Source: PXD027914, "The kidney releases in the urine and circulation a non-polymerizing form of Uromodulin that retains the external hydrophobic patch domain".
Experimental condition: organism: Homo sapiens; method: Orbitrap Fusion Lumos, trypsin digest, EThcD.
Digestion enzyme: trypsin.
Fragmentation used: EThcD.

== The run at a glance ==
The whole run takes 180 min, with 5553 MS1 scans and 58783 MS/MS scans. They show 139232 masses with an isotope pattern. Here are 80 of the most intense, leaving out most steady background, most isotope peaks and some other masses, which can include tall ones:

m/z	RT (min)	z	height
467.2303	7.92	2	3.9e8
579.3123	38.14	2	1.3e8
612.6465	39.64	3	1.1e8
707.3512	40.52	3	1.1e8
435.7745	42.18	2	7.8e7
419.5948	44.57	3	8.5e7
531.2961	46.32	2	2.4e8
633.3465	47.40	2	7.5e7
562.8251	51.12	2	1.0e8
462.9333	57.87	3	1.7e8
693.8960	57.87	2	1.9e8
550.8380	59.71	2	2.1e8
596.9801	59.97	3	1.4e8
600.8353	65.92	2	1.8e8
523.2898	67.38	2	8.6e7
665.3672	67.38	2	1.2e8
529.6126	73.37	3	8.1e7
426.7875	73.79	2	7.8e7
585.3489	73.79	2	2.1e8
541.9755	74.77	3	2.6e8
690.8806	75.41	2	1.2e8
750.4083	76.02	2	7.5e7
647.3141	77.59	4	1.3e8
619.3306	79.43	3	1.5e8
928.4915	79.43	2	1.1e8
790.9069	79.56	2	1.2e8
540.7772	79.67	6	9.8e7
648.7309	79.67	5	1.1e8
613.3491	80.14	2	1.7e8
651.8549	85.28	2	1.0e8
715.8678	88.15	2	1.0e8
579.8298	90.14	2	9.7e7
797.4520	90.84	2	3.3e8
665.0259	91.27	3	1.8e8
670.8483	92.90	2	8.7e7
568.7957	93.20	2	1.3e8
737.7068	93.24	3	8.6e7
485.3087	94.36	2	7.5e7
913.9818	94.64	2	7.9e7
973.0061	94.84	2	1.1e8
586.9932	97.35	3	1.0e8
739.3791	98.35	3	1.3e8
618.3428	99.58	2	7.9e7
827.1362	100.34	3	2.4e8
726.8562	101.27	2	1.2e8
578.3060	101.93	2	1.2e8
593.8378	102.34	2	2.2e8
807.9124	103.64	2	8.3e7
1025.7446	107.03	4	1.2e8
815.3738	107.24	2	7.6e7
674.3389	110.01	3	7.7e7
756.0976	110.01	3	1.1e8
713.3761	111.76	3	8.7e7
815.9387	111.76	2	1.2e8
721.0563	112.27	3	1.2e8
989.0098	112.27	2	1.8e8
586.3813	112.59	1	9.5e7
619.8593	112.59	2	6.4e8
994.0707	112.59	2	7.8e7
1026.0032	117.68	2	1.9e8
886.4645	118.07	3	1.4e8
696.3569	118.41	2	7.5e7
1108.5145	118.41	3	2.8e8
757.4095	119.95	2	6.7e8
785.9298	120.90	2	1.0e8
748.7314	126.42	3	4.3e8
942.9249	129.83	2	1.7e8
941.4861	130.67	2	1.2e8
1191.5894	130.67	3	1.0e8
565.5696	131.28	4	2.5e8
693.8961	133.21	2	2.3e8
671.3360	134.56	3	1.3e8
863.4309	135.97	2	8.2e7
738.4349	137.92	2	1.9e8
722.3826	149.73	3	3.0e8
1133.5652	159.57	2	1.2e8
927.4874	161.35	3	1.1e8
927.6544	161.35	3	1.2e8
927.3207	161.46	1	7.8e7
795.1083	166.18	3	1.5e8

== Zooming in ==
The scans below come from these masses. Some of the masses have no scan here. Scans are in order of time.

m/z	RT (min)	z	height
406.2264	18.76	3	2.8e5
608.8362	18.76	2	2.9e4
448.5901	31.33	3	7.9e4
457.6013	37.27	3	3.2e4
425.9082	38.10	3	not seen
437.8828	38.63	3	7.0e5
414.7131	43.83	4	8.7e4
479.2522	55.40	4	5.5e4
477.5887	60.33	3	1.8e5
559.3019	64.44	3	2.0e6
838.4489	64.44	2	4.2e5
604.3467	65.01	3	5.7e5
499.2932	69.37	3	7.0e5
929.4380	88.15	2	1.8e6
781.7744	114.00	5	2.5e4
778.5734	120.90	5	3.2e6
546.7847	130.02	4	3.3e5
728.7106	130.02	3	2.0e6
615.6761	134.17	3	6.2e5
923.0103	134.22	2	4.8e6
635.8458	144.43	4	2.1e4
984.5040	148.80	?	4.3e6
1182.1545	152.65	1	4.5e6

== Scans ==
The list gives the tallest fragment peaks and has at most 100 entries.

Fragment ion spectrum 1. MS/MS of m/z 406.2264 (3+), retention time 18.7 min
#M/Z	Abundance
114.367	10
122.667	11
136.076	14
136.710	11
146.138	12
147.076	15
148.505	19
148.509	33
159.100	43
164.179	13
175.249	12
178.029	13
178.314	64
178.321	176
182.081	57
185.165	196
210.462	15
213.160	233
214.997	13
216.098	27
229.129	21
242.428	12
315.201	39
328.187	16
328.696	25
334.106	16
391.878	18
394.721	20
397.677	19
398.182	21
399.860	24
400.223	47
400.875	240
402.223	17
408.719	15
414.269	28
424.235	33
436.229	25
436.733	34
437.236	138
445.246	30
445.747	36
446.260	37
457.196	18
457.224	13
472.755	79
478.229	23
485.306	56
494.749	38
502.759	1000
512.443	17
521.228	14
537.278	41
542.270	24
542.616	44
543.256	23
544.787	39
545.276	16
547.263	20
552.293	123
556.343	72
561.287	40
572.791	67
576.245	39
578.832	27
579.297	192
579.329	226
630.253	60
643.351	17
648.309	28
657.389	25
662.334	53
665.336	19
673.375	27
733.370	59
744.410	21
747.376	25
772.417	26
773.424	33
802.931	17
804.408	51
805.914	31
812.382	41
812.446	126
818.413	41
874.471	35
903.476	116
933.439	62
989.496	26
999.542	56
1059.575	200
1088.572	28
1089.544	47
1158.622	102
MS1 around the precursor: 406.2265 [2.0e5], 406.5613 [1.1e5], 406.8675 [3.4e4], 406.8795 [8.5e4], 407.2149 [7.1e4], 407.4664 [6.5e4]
Matched peaks:
- y7++, 394.721
- y8++, 445.246
- y9++, 502.759
- y10++, 552.293
- z1, 159.100
- z2, 315.201
- z3, 414.269
- z4, 485.306
- z5, 556.343
- z6, 657.389
- z7, 772.417
- z8++, 437.236
- z9++, 494.749
- b2, 213.160
- b3, 328.187
- c4, 446.260
- c5, 561.287
- c6, 662.334
- c7, 733.370
- c8, 804.408
- c9, 903.476
- c10, 1059.575
- y6-NH3++, 328.696
- y8-NH3++, 436.733
- z7+H, 773.424
- z8+H, 874.471
- z9+H, 989.496
- z10+H, 1088.572
- a2, 185.165
- prec-H2O+++, 400.223
Candidate: LVDTDTAAVRR
Estimated confidence: 99%

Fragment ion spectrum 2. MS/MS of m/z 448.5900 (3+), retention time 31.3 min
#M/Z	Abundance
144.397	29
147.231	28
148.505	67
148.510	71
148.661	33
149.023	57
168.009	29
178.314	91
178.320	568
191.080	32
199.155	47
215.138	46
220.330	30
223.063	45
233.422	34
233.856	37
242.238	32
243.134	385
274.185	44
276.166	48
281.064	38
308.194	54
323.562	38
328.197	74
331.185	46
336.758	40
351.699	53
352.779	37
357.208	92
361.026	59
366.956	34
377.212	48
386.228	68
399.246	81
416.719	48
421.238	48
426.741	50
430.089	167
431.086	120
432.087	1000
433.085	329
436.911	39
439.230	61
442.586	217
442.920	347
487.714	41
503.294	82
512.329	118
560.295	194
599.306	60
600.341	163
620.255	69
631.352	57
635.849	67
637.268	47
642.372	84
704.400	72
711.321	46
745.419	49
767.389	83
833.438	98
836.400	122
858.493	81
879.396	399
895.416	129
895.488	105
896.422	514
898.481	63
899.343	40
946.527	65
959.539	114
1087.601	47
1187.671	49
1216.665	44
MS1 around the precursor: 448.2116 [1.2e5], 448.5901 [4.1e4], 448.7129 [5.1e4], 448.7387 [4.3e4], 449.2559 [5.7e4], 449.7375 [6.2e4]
Matched peaks:
- y2, 274.185
- y4, 503.294
- y5, 631.352
- y6++, 351.699
- z3, 386.228
- z7, 833.438
- z8, 946.527
- z10++, 600.341
- b6, 642.372
- b7++, 357.208
- b8++, 421.238
- c4, 399.246
- c5, 512.329
- c8, 858.493
- c9, 959.539
- c10, 1087.601
- y7-NH3++, 416.719
- prec-H2O+++, 442.586
- prec-H2O+++ iso1, 442.920
Candidate: GARPLFAQTQVR
Estimated confidence: 99%

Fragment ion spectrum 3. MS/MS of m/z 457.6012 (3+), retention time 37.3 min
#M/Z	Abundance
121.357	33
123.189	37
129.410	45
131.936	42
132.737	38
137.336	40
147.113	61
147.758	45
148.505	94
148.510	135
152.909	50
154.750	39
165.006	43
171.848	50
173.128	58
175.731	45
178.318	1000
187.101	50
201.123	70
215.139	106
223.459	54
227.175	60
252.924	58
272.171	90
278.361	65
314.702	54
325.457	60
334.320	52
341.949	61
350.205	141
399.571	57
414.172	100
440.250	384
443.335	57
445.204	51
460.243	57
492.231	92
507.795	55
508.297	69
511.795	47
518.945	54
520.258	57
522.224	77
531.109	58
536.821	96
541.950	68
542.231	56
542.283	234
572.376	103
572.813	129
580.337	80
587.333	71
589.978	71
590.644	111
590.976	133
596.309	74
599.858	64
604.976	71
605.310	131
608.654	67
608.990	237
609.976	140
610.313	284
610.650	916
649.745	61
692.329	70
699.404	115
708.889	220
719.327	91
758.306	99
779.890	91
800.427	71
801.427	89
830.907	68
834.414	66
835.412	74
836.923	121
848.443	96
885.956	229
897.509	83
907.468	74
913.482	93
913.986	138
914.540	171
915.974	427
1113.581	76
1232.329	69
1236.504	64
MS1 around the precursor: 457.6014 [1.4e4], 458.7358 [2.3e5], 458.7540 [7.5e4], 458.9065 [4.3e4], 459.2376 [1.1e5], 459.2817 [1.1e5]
Matched peaks: no assignments
Candidate: no reliable match

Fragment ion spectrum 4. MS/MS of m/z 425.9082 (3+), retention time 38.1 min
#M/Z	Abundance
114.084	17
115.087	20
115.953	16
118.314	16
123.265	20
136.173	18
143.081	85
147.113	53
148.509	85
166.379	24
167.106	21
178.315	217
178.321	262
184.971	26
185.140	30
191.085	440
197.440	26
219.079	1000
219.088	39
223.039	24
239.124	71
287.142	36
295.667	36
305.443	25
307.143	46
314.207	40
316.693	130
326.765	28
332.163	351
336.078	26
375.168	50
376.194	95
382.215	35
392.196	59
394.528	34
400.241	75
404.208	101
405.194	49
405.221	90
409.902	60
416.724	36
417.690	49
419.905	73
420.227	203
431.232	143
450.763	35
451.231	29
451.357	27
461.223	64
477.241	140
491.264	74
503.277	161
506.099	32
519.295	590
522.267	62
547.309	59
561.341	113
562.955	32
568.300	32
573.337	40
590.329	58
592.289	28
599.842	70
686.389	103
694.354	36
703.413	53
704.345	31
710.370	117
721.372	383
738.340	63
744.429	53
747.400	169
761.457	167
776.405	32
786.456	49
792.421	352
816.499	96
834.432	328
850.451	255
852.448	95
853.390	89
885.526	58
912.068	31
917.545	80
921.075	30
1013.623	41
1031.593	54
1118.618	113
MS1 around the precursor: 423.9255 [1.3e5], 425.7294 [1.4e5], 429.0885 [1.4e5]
Matched peaks:
- y4, 376.194
- y5, 477.241
- y5++, 239.124
- y6, 590.329
- y6++, 295.667
- y7, 703.413
- z5, 461.223
- z8, 786.456
- z9, 885.526
- z10, 1013.623
- b3, 375.168
- b6, 686.389
- b7++, 400.241
- b8++, 450.763
- c3, 392.196
- c4, 491.264
- c7, 816.499
- c8, 917.545
- c10, 1031.593
- c11, 1118.618
- a2, 219.079
- prec-H2O+++, 419.905
- prec-NH3+++, 420.227
Candidate: MDKVVIITGGSR
Estimated confidence: 90%
Competing matches: MDKVIVITGGSR - 5%
Different peptides fit this precursor.

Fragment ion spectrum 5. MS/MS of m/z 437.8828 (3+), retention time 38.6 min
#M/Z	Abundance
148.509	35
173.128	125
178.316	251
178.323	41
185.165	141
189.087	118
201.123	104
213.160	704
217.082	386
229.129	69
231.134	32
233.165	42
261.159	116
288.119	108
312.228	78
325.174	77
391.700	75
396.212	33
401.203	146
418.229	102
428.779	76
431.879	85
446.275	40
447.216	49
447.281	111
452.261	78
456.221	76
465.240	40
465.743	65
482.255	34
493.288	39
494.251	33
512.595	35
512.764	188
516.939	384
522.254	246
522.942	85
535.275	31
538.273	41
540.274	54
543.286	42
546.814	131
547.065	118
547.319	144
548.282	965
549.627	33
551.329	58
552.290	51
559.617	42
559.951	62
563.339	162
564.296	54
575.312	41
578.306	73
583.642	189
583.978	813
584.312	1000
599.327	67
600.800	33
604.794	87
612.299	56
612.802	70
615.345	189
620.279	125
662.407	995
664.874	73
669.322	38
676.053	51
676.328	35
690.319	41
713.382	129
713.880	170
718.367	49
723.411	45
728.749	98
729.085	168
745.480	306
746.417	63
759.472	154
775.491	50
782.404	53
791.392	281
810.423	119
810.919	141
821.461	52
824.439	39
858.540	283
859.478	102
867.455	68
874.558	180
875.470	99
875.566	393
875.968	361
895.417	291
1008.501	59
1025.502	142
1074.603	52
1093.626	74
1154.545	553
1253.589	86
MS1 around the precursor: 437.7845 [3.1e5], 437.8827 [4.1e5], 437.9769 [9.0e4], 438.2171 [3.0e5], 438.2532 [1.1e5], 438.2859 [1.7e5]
Matched peaks:
- y4, 538.273
- y6++, 391.700
- y8++, 512.764
- y9++, 548.282
- y10++, 612.802
- z4, 522.254
- z5, 669.322
- z7, 895.417
- z8, 1008.501
- z9++, 540.274
- z10++, 604.794
- b2, 217.082
- b3, 288.119
- b4, 401.203
- c4, 418.229
- c7, 791.392
- c9, 1025.502
- c10, 1154.545
- b8-H2O++, 447.216
- a2, 189.087
- prec-H2O+++, 431.879
Candidate: SEALEPFHPER
Estimated confidence: 99%
Likely also present: VLVTTLTK, charge 2, m/z 437.78; its peaks: b2 213.160, b3 312.228, y5 563.339, y6 662.407, y7 775.491

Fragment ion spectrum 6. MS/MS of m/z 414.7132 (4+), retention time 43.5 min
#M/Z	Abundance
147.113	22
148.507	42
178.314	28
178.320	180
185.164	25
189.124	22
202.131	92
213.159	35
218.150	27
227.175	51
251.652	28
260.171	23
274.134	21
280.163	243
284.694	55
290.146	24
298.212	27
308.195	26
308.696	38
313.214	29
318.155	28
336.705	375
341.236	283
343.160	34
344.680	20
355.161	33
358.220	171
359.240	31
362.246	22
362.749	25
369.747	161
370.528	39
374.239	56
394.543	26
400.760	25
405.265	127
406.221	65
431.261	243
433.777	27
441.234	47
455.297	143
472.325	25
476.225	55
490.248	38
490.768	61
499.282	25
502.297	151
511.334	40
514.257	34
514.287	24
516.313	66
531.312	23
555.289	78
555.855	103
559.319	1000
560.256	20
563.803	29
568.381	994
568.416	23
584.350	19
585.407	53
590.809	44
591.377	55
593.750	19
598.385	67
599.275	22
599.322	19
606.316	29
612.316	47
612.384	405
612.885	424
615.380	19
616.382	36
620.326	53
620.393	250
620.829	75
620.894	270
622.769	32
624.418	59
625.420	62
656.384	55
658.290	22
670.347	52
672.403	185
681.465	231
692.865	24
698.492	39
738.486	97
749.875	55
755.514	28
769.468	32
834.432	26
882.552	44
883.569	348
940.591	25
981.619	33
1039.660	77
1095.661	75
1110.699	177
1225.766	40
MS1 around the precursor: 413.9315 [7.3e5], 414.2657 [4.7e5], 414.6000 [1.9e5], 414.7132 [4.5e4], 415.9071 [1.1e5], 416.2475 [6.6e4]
Matched peaks:
- y2, 290.146
- y3, 476.225
- y4++, 274.134
- z10++, 606.316
- z12++, 670.347
- b8++, 441.234
- b9++, 490.768
- b10++, 555.289
- b10+++, 370.528
- b11++, 590.809
- c2, 318.155
- c5, 560.256
- c6++, 344.680
- c9++, 499.282
- c10++, 563.803
- c11++, 599.322
- c13++, 749.875
- y5-H2O, 658.290
Candidate: YHAGNKLPVEAWDR
Estimated confidence: 90%
Likely also present: KNVLIIGAGGVAK, charge 3, m/z 413.93; its peaks: y1 147.113, y2 218.150, y4 374.239, y5 431.261, b4 455.297, y6 502.297, y7 559.319, b5 568.381, y8 672.403, b6 681.465, b7 738.486

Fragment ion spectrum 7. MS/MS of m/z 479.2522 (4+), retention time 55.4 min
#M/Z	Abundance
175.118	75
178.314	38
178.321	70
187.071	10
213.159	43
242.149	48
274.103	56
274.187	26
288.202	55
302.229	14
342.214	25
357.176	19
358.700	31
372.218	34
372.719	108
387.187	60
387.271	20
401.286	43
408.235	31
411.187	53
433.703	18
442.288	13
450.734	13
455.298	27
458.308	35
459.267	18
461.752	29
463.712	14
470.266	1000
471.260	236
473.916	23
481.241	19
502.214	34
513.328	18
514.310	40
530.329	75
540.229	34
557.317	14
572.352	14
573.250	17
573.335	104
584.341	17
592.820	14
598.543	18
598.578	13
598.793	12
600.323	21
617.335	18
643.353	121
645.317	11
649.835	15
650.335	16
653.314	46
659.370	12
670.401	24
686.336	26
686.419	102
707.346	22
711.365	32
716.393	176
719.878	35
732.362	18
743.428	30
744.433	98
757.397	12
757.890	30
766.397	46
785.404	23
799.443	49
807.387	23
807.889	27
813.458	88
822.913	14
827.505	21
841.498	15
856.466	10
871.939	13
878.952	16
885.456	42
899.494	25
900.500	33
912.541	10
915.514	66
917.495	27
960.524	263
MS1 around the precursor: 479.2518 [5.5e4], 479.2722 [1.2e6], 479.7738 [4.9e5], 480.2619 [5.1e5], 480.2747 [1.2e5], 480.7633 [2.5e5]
Matched peaks:
- y1, 175.118
- y2, 288.202
- y10++, 600.323
- z11++, 649.835
- z12++, 707.346
- z14++, 807.387
- c2, 302.229
- c5, 617.335
- c6, 732.362
- c13++, 757.890
- c15++, 878.952
- z11++ iso1, 650.335
- z14++ iso1, 807.889
Candidate: RKAEDDAVQVFTHELR
Estimated confidence: 90%
Likely also present: QLGEELLR, charge 2, m/z 479.27; its peaks: b2 242.149, y3 401.286, y4 530.329, y5 659.370, y6 716.393

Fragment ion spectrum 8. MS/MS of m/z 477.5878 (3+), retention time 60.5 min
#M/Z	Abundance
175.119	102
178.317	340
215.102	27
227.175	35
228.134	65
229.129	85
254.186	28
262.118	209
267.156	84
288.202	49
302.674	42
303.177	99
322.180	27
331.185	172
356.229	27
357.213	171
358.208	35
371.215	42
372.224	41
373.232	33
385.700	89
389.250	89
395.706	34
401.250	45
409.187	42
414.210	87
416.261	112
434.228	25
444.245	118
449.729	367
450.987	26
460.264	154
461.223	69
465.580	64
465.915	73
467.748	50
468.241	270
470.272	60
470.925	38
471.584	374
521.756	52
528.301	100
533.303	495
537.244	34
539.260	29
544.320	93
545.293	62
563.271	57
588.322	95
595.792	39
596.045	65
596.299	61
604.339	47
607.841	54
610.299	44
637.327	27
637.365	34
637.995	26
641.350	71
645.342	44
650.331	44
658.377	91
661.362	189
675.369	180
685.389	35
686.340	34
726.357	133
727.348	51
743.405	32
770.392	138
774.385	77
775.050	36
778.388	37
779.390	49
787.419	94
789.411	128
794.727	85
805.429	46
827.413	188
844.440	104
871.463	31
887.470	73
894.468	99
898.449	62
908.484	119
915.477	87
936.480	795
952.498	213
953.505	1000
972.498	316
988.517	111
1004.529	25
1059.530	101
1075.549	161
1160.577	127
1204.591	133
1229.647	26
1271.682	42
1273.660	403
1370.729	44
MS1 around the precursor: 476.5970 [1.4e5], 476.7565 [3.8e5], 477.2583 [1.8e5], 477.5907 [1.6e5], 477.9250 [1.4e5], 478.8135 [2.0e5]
Matched peaks:
- y1, 175.119
- y2, 288.202
- y3, 389.250
- y5, 533.303
- y5++, 267.156
- y6, 604.339
- y6++, 302.674
- y7, 661.362
- y7++, 331.185
- y8++, 395.706
- y10, 1004.529
- z3, 373.232
- z4, 460.264
- z6, 588.322
- z7, 645.342
- z8, 774.385
- z9, 887.470
- z10, 988.517
- z11, 1075.549
- z12, 1204.591
- b6, 641.350
- b7, 770.392
- b8, 827.413
- b9, 898.449
- c3, 357.213
- c4, 444.245
- c5, 545.293
- c6, 658.377
- c7, 787.419
- c8, 844.440
- c9, 915.477
- c10, 972.498
- c11, 1059.530
- c12, 1160.577
- c13, 1273.660
- y3-NH3, 372.224
- y13-H2O++, 650.331
- b3-H2O, 322.180
- prec-H2O+++, 471.584
Candidate: LPESTLEGAGSTLR
Estimated confidence: 99%
Likely also present: FNFQLQR, charge 2, m/z 476.75; its peaks: b2 262.118, y2 303.177, b3 409.187, y3 416.261, b4 537.244, y4 544.320, b6 778.388, y6 805.429

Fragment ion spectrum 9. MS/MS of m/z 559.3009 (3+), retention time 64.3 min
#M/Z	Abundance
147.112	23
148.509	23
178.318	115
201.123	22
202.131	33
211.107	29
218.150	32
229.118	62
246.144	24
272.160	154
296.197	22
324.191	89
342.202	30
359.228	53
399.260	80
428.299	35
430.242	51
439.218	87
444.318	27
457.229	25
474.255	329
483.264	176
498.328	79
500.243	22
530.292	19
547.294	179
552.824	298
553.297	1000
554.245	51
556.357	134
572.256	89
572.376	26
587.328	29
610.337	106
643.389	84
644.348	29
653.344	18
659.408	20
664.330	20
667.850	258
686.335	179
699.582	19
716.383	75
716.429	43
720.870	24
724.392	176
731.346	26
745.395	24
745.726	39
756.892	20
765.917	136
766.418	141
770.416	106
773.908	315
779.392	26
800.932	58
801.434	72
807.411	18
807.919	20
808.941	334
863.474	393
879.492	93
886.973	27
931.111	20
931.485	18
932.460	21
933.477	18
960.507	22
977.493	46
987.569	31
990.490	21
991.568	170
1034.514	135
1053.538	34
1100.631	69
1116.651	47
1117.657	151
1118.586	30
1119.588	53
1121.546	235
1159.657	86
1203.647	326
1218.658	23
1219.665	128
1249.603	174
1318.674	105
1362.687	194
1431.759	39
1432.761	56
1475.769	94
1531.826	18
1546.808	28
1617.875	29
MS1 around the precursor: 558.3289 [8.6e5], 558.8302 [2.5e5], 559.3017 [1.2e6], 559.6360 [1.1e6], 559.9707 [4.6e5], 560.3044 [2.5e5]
Matched peaks:
- y1, 147.112
- y2, 218.150
- y4, 444.318
- y5, 572.376
- y6, 659.408
- y7, 716.429
- y8, 879.492
- y10++, 552.824
- y11, 1219.665
- y11++, 610.337
- y12++, 667.850
- y13++, 724.392
- y13+++, 483.264
- z2, 202.131
- z4, 428.299
- z5, 556.357
- z6, 643.389
- z8, 863.474
- z9, 991.568
- z11, 1203.647
- z12, 1318.674
- z13, 1431.759
- z13++, 716.383
- z14++, 765.917
- b2, 229.118
- b3, 342.202
- b4, 457.229
- b5, 572.256
- c2, 246.144
- c3, 359.228
- c4, 474.255
- c6, 686.335
- c8, 977.493
- c9, 1034.514
- c10, 1121.546
- c11, 1249.603
- c12, 1362.687
- c13, 1475.769
- c14, 1546.808
- c14++, 773.908
- z13+H, 1432.761
- z14+H, 1531.826
- b2-H2O, 211.107
- b3-H2O, 324.191
- b4-H2O, 439.218
- b5-H2O, 554.245
- b7-H2O, 779.392
- b9-H2O++, 500.243
- b12-H2O++, 664.330
- b13-H2O++, 720.870
- a2, 201.123
- prec-H2O+++, 553.297
- z14++ iso1, 766.418
Candidate: EVLDDPKYGSQILAK
Estimated confidence: 99%

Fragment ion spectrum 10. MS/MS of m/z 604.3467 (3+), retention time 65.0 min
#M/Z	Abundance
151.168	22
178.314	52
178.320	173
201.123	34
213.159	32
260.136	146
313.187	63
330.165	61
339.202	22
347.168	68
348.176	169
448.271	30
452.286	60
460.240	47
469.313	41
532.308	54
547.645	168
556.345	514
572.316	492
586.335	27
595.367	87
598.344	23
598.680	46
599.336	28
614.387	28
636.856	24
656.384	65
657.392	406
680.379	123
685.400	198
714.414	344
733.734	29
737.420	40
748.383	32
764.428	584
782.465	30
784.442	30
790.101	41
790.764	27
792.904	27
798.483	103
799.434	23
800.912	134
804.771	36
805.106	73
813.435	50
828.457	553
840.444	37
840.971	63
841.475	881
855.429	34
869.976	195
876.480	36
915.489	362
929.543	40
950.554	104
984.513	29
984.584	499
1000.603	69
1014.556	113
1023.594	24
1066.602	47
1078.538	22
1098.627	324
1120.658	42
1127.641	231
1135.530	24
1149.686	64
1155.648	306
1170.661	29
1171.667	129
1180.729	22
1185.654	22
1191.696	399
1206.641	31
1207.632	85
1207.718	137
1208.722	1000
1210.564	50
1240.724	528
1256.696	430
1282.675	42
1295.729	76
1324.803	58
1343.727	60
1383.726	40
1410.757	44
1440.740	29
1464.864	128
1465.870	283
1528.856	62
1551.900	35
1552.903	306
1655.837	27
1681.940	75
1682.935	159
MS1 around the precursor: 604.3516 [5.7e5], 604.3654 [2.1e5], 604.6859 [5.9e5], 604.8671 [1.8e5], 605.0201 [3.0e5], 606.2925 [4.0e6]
Matched peaks:
- y4, 460.240
- y9, 1000.603
- y11, 1171.667
- y11++, 586.335
- y12++, 636.856
- y13++, 680.379
- y16+++, 547.645
- z2, 260.136
- z3, 347.168
- z5, 572.316
- z6, 685.400
- z7, 798.483
- z9, 984.584
- z10, 1098.627
- z11, 1155.648
- z12, 1256.696
- z13, 1343.727
- z15++, 764.428
- b4, 339.202
- b5, 452.286
- c5, 469.313
- c6, 556.345
- c7, 657.392
- c8, 714.414
- c9, 828.457
- c10, 915.489
- c11, 1014.556
- c12, 1127.641
- c13, 1240.724
- c15, 1465.870
- c16, 1552.903
- c17, 1681.940
- c17++, 841.475
- z3+H, 348.176
- z15+H, 1528.856
- z17+H, 1682.935
- c7-H, 656.384
- c15-H, 1464.864
- c16-H, 1551.900
- prec-H2O+++, 598.344
- int LS, 201.123
- int VI, 213.159
- int KPS, 313.187
- prec-H2O+++ iso1, 598.680
Candidate: LGPALSTGNSVILKPSEK
Estimated confidence: 99%

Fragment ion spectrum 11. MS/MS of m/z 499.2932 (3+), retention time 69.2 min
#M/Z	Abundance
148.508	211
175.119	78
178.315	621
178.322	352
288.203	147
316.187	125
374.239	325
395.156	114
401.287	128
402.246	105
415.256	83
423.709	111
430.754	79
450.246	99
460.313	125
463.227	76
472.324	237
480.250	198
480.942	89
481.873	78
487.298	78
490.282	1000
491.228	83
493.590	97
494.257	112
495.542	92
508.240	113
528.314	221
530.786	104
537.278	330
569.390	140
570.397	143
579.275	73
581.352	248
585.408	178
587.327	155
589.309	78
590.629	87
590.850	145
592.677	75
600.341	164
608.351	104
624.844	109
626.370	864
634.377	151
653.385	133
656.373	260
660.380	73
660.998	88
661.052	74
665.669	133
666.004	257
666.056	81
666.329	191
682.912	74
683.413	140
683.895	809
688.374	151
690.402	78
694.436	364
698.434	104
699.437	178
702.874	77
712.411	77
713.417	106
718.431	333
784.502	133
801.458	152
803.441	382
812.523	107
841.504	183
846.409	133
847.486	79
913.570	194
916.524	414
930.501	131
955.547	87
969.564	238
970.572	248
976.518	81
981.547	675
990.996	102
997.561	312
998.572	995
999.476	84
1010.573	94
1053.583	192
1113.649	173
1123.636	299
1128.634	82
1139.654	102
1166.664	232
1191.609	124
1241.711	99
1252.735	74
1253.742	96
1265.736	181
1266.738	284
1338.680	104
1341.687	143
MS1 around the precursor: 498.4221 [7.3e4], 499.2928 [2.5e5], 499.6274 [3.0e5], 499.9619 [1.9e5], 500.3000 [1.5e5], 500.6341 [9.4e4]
Matched peaks:
- y4, 460.313
- y10, 1139.654
- y11++, 634.377
- z5, 581.352
- z6, 694.436
- z7, 841.504
- z8, 969.564
- z10, 1123.636
- z11++, 626.370
- z12++, 682.912
- c3, 374.239
- c5, 528.314
- c6, 656.373
- c7, 803.441
- c8, 916.524
- c9, 1053.583
- c10, 1166.664
- c11, 1265.736
- c12++, 683.895
- z8+H, 970.572
- z11+H, 1252.735
- b5-NH3, 494.257
- z11+H iso1, 1253.742
Candidate: DLKGPQFLHIVTK
Estimated confidence: 99%

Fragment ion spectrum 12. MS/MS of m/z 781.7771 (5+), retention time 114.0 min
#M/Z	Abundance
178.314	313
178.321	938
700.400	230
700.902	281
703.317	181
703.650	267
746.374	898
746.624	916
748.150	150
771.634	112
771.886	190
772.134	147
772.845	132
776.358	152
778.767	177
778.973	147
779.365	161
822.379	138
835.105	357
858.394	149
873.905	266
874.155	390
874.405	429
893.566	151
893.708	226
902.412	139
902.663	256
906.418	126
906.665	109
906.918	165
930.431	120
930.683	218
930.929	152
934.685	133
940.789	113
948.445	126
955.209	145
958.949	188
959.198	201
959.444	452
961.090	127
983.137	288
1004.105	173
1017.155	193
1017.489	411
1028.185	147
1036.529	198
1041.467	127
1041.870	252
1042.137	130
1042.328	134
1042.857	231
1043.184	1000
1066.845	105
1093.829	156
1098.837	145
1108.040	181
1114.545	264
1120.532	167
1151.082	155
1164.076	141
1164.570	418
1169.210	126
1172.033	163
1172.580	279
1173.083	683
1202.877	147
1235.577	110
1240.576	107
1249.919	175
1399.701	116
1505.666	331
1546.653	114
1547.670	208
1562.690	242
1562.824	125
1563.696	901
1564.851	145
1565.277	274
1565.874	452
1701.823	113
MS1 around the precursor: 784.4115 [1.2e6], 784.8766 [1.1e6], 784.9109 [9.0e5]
Matched peaks:
- y6, 874.405
- y26+++, 1098.837
- z6, 858.394
- z7, 959.444
- z25+++, 1041.467
- c19++, 1114.545
- c25+++, 983.137
- c29+++, 1169.210
- c31+++, 1249.919
Candidate: GLLEPTRLEAGC(cam)EQYDLHQDLQHPETFYM(ox)LER
Estimated confidence: 90%

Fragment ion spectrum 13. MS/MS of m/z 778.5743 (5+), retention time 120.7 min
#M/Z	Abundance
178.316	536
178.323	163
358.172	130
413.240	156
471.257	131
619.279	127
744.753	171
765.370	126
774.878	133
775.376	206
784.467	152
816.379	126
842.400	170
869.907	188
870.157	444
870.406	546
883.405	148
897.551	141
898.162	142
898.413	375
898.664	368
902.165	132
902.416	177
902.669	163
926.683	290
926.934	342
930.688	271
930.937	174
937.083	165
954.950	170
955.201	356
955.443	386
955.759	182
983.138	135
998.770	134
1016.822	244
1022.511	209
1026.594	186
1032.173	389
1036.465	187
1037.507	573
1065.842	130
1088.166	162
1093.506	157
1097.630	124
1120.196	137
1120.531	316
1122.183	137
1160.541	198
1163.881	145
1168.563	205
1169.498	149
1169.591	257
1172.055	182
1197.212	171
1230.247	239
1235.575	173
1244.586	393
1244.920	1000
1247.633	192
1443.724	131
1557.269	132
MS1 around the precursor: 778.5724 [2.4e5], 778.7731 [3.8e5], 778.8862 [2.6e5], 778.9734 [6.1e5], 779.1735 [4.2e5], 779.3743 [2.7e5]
Compared with scan 12, the neutral mass is about 16.01 Da lighter. Shared peaks include that scan's c25+++. Moved by the same mass, divided by the ion's charge: that scan's c29+++ to 1163.881, c31+++ to 1244.586, y26+++ to 1093.506, z6 to 842.400.
Matched peaks:
- y22+++, 937.083
- y26+++, 1093.506
- z6, 842.400
- z19+++, 816.379
- z26+++, 1088.166
- z29+++, 1197.212
- b4, 413.240
- c7, 784.467
- c8, 897.551
- c9, 1026.594
- c10, 1097.630
- c13, 1443.724
- c20++, 1172.055
- c25+++, 983.138
- c26+++, 1016.822
- c27+++, 1065.842
- c28+++, 1120.196
- c29+++, 1163.881
- c31+++, 1244.586
- c28+++ iso1, 1120.531
- c31+++ iso1, 1244.920
Candidate: GLLEPTRLEAGC(cam)EQYDLHQDLQHPETFYMLER
Estimated confidence: 90%

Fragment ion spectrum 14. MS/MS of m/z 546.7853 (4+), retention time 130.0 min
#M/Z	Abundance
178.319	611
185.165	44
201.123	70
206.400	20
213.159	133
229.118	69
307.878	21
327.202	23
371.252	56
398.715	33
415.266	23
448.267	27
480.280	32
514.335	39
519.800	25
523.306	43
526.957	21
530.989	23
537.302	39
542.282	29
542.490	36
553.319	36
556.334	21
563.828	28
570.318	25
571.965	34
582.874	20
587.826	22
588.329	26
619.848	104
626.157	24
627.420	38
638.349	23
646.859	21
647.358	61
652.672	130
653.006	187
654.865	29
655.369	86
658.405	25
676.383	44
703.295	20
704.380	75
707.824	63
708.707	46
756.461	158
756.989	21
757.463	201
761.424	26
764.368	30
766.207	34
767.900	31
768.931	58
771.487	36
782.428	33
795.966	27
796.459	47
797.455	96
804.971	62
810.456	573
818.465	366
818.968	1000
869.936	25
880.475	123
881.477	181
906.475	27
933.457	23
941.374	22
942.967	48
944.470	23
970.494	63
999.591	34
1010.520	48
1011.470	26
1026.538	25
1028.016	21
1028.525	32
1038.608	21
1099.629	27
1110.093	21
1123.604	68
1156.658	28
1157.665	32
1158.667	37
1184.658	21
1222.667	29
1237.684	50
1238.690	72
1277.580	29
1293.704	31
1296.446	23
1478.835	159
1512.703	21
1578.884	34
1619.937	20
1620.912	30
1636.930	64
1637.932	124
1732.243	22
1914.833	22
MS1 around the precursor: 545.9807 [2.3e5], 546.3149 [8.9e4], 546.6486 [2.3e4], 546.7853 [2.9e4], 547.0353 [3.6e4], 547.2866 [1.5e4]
Matched peaks:
- y14+++, 571.965
- y16+++, 652.672
- z4, 448.267
- z6, 658.405
- z7, 771.487
- z9++, 523.306
- z10++, 587.826
- z13++, 767.900
- z16++, 970.494
- b2, 229.118
- c8, 1011.470
- c10, 1277.580
- c11++, 707.824
- c12++, 764.368
- c15++, 942.967
- c17++, 1028.016
- y17-NH3++, 1026.538
- a2, 201.123
- prec-H2O++++, 542.282
- z10++ iso1, 588.329
- y16+++ iso1, 653.006
- c17++ iso1, 1028.525
Candidate: DIELYSLC(cam)EHHLLPFIGK
Estimated confidence: 90%

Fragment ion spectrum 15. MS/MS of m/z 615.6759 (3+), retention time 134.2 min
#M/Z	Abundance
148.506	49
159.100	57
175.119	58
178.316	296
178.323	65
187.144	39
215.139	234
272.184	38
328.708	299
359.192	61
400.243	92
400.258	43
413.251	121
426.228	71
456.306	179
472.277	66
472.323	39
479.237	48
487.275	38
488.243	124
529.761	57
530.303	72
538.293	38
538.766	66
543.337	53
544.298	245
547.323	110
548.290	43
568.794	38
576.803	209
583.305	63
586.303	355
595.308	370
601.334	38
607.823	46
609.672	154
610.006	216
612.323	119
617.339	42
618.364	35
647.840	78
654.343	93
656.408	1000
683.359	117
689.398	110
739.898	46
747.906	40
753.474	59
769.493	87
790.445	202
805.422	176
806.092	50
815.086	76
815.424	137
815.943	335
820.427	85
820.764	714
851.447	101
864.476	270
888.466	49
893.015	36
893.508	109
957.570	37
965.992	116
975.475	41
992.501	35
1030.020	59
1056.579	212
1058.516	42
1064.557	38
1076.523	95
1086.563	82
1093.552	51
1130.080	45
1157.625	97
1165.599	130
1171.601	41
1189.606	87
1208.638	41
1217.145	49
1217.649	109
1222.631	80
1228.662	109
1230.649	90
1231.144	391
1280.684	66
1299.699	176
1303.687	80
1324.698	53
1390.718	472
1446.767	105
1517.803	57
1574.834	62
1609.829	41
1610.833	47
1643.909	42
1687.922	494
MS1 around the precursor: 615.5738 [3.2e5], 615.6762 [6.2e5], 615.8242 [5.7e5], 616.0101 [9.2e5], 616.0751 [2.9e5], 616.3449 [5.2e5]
Matched peaks:
- y1, 175.119
- y4, 472.323
- y6, 656.408
- y6++, 328.708
- y7, 769.493
- y9, 957.570
- y16++, 815.943
- y16+++, 544.298
- z1, 159.100
- z2, 272.184
- z4, 456.306
- z5, 543.337
- z7, 753.474
- z10, 1056.579
- z11, 1157.625
- z12, 1228.662
- z13, 1299.699
- z14, 1446.767
- z15, 1517.803
- z17++, 864.476
- b2, 215.139
- b6, 601.334
- b10, 975.475
- b11, 1076.523
- b12, 1189.606
- c4, 400.258
- c5, 547.323
- c6, 618.364
- c7, 689.398
- c8, 790.445
- c10, 992.501
- c11, 1093.552
- c13, 1303.687
- c14, 1390.718
- c16, 1574.834
- c17, 1687.922
- b11-H2O, 1058.516
- b12-H2O, 1171.601
- a2, 187.144
- prec-H2O+++, 609.672
- prec-H2O+++ iso1, 610.006
Candidate: TLPAFAATDSTLPSALLR
Estimated confidence: 99%

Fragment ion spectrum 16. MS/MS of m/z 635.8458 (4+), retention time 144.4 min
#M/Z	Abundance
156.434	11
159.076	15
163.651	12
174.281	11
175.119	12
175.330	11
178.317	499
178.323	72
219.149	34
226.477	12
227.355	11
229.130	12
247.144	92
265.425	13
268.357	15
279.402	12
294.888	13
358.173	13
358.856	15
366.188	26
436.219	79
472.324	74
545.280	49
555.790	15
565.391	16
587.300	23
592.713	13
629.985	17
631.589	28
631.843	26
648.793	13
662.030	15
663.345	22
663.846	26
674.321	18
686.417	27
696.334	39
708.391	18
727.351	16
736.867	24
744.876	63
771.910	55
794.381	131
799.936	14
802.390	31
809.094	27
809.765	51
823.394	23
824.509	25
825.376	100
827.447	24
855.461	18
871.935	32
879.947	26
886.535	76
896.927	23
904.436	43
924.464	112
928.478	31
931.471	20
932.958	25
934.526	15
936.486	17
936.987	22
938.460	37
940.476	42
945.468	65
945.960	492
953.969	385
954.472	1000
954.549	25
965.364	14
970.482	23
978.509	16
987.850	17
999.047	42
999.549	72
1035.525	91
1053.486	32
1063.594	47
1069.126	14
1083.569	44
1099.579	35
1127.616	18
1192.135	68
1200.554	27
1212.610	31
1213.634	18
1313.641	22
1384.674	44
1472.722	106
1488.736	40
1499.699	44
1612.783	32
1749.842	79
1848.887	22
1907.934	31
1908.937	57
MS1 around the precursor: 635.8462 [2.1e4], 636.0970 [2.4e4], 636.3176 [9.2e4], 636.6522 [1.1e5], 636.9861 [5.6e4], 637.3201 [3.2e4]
Matched peaks:
- y1, 175.119
- y13++, 771.910
- y15++, 879.947
- y16++, 936.486
- z4, 545.280
- z5, 674.321
- z15++, 871.935
- z16++, 928.478
- z18++, 1035.525
- z19++, 1099.579
- z21+++, 809.094
- c4, 472.324
- c6, 686.417
- c8, 886.535
- c17++, 934.526
- c18++, 999.047
- c20++, 1127.616
- c21++, 1192.135
- b4-H2O++, 219.149
- prec-NH3++++, 631.589
- prec-NH3++++ iso1, 631.843
- y16++ iso1, 936.987
- c18++ iso1, 999.549
Candidate: VNIKDVLSEGQEVIVQVEKEER
Estimated confidence: 90%

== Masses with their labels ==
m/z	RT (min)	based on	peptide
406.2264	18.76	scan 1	LVDTDTAAVRR
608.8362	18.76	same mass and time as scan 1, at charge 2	LVDTDTAAVRR
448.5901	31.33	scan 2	GARPLFAQTQVR
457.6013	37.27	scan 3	no label
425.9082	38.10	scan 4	MDKVVIITGGSR
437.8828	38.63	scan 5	SEALEPFHPER
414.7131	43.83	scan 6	YHAGNKLPVEAWDR
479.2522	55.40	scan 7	RKAEDDAVQVFTHELR
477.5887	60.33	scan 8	LPESTLEGAGSTLR
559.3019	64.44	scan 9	EVLDDPKYGSQILAK
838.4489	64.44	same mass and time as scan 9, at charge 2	EVLDDPKYGSQILAK
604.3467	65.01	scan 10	LGPALSTGNSVILKPSEK
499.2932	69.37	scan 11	DLKGPQFLHIVTK
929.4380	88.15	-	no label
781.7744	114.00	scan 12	GLLEPTRLEAGC(cam)EQYDLHQDLQHPETFYM(ox)LER
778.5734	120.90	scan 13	GLLEPTRLEAGC(cam)EQYDLHQDLQHPETFYMLER
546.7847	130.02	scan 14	DIELYSLC(cam)EHHLLPFIGK
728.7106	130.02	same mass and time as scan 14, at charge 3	DIELYSLC(cam)EHHLLPFIGK
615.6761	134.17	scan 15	TLPAFAATDSTLPSALLR
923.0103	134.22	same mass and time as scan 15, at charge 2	TLPAFAATDSTLPSALLR
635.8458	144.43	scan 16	VNIKDVLSEGQEVIVQVEKEER
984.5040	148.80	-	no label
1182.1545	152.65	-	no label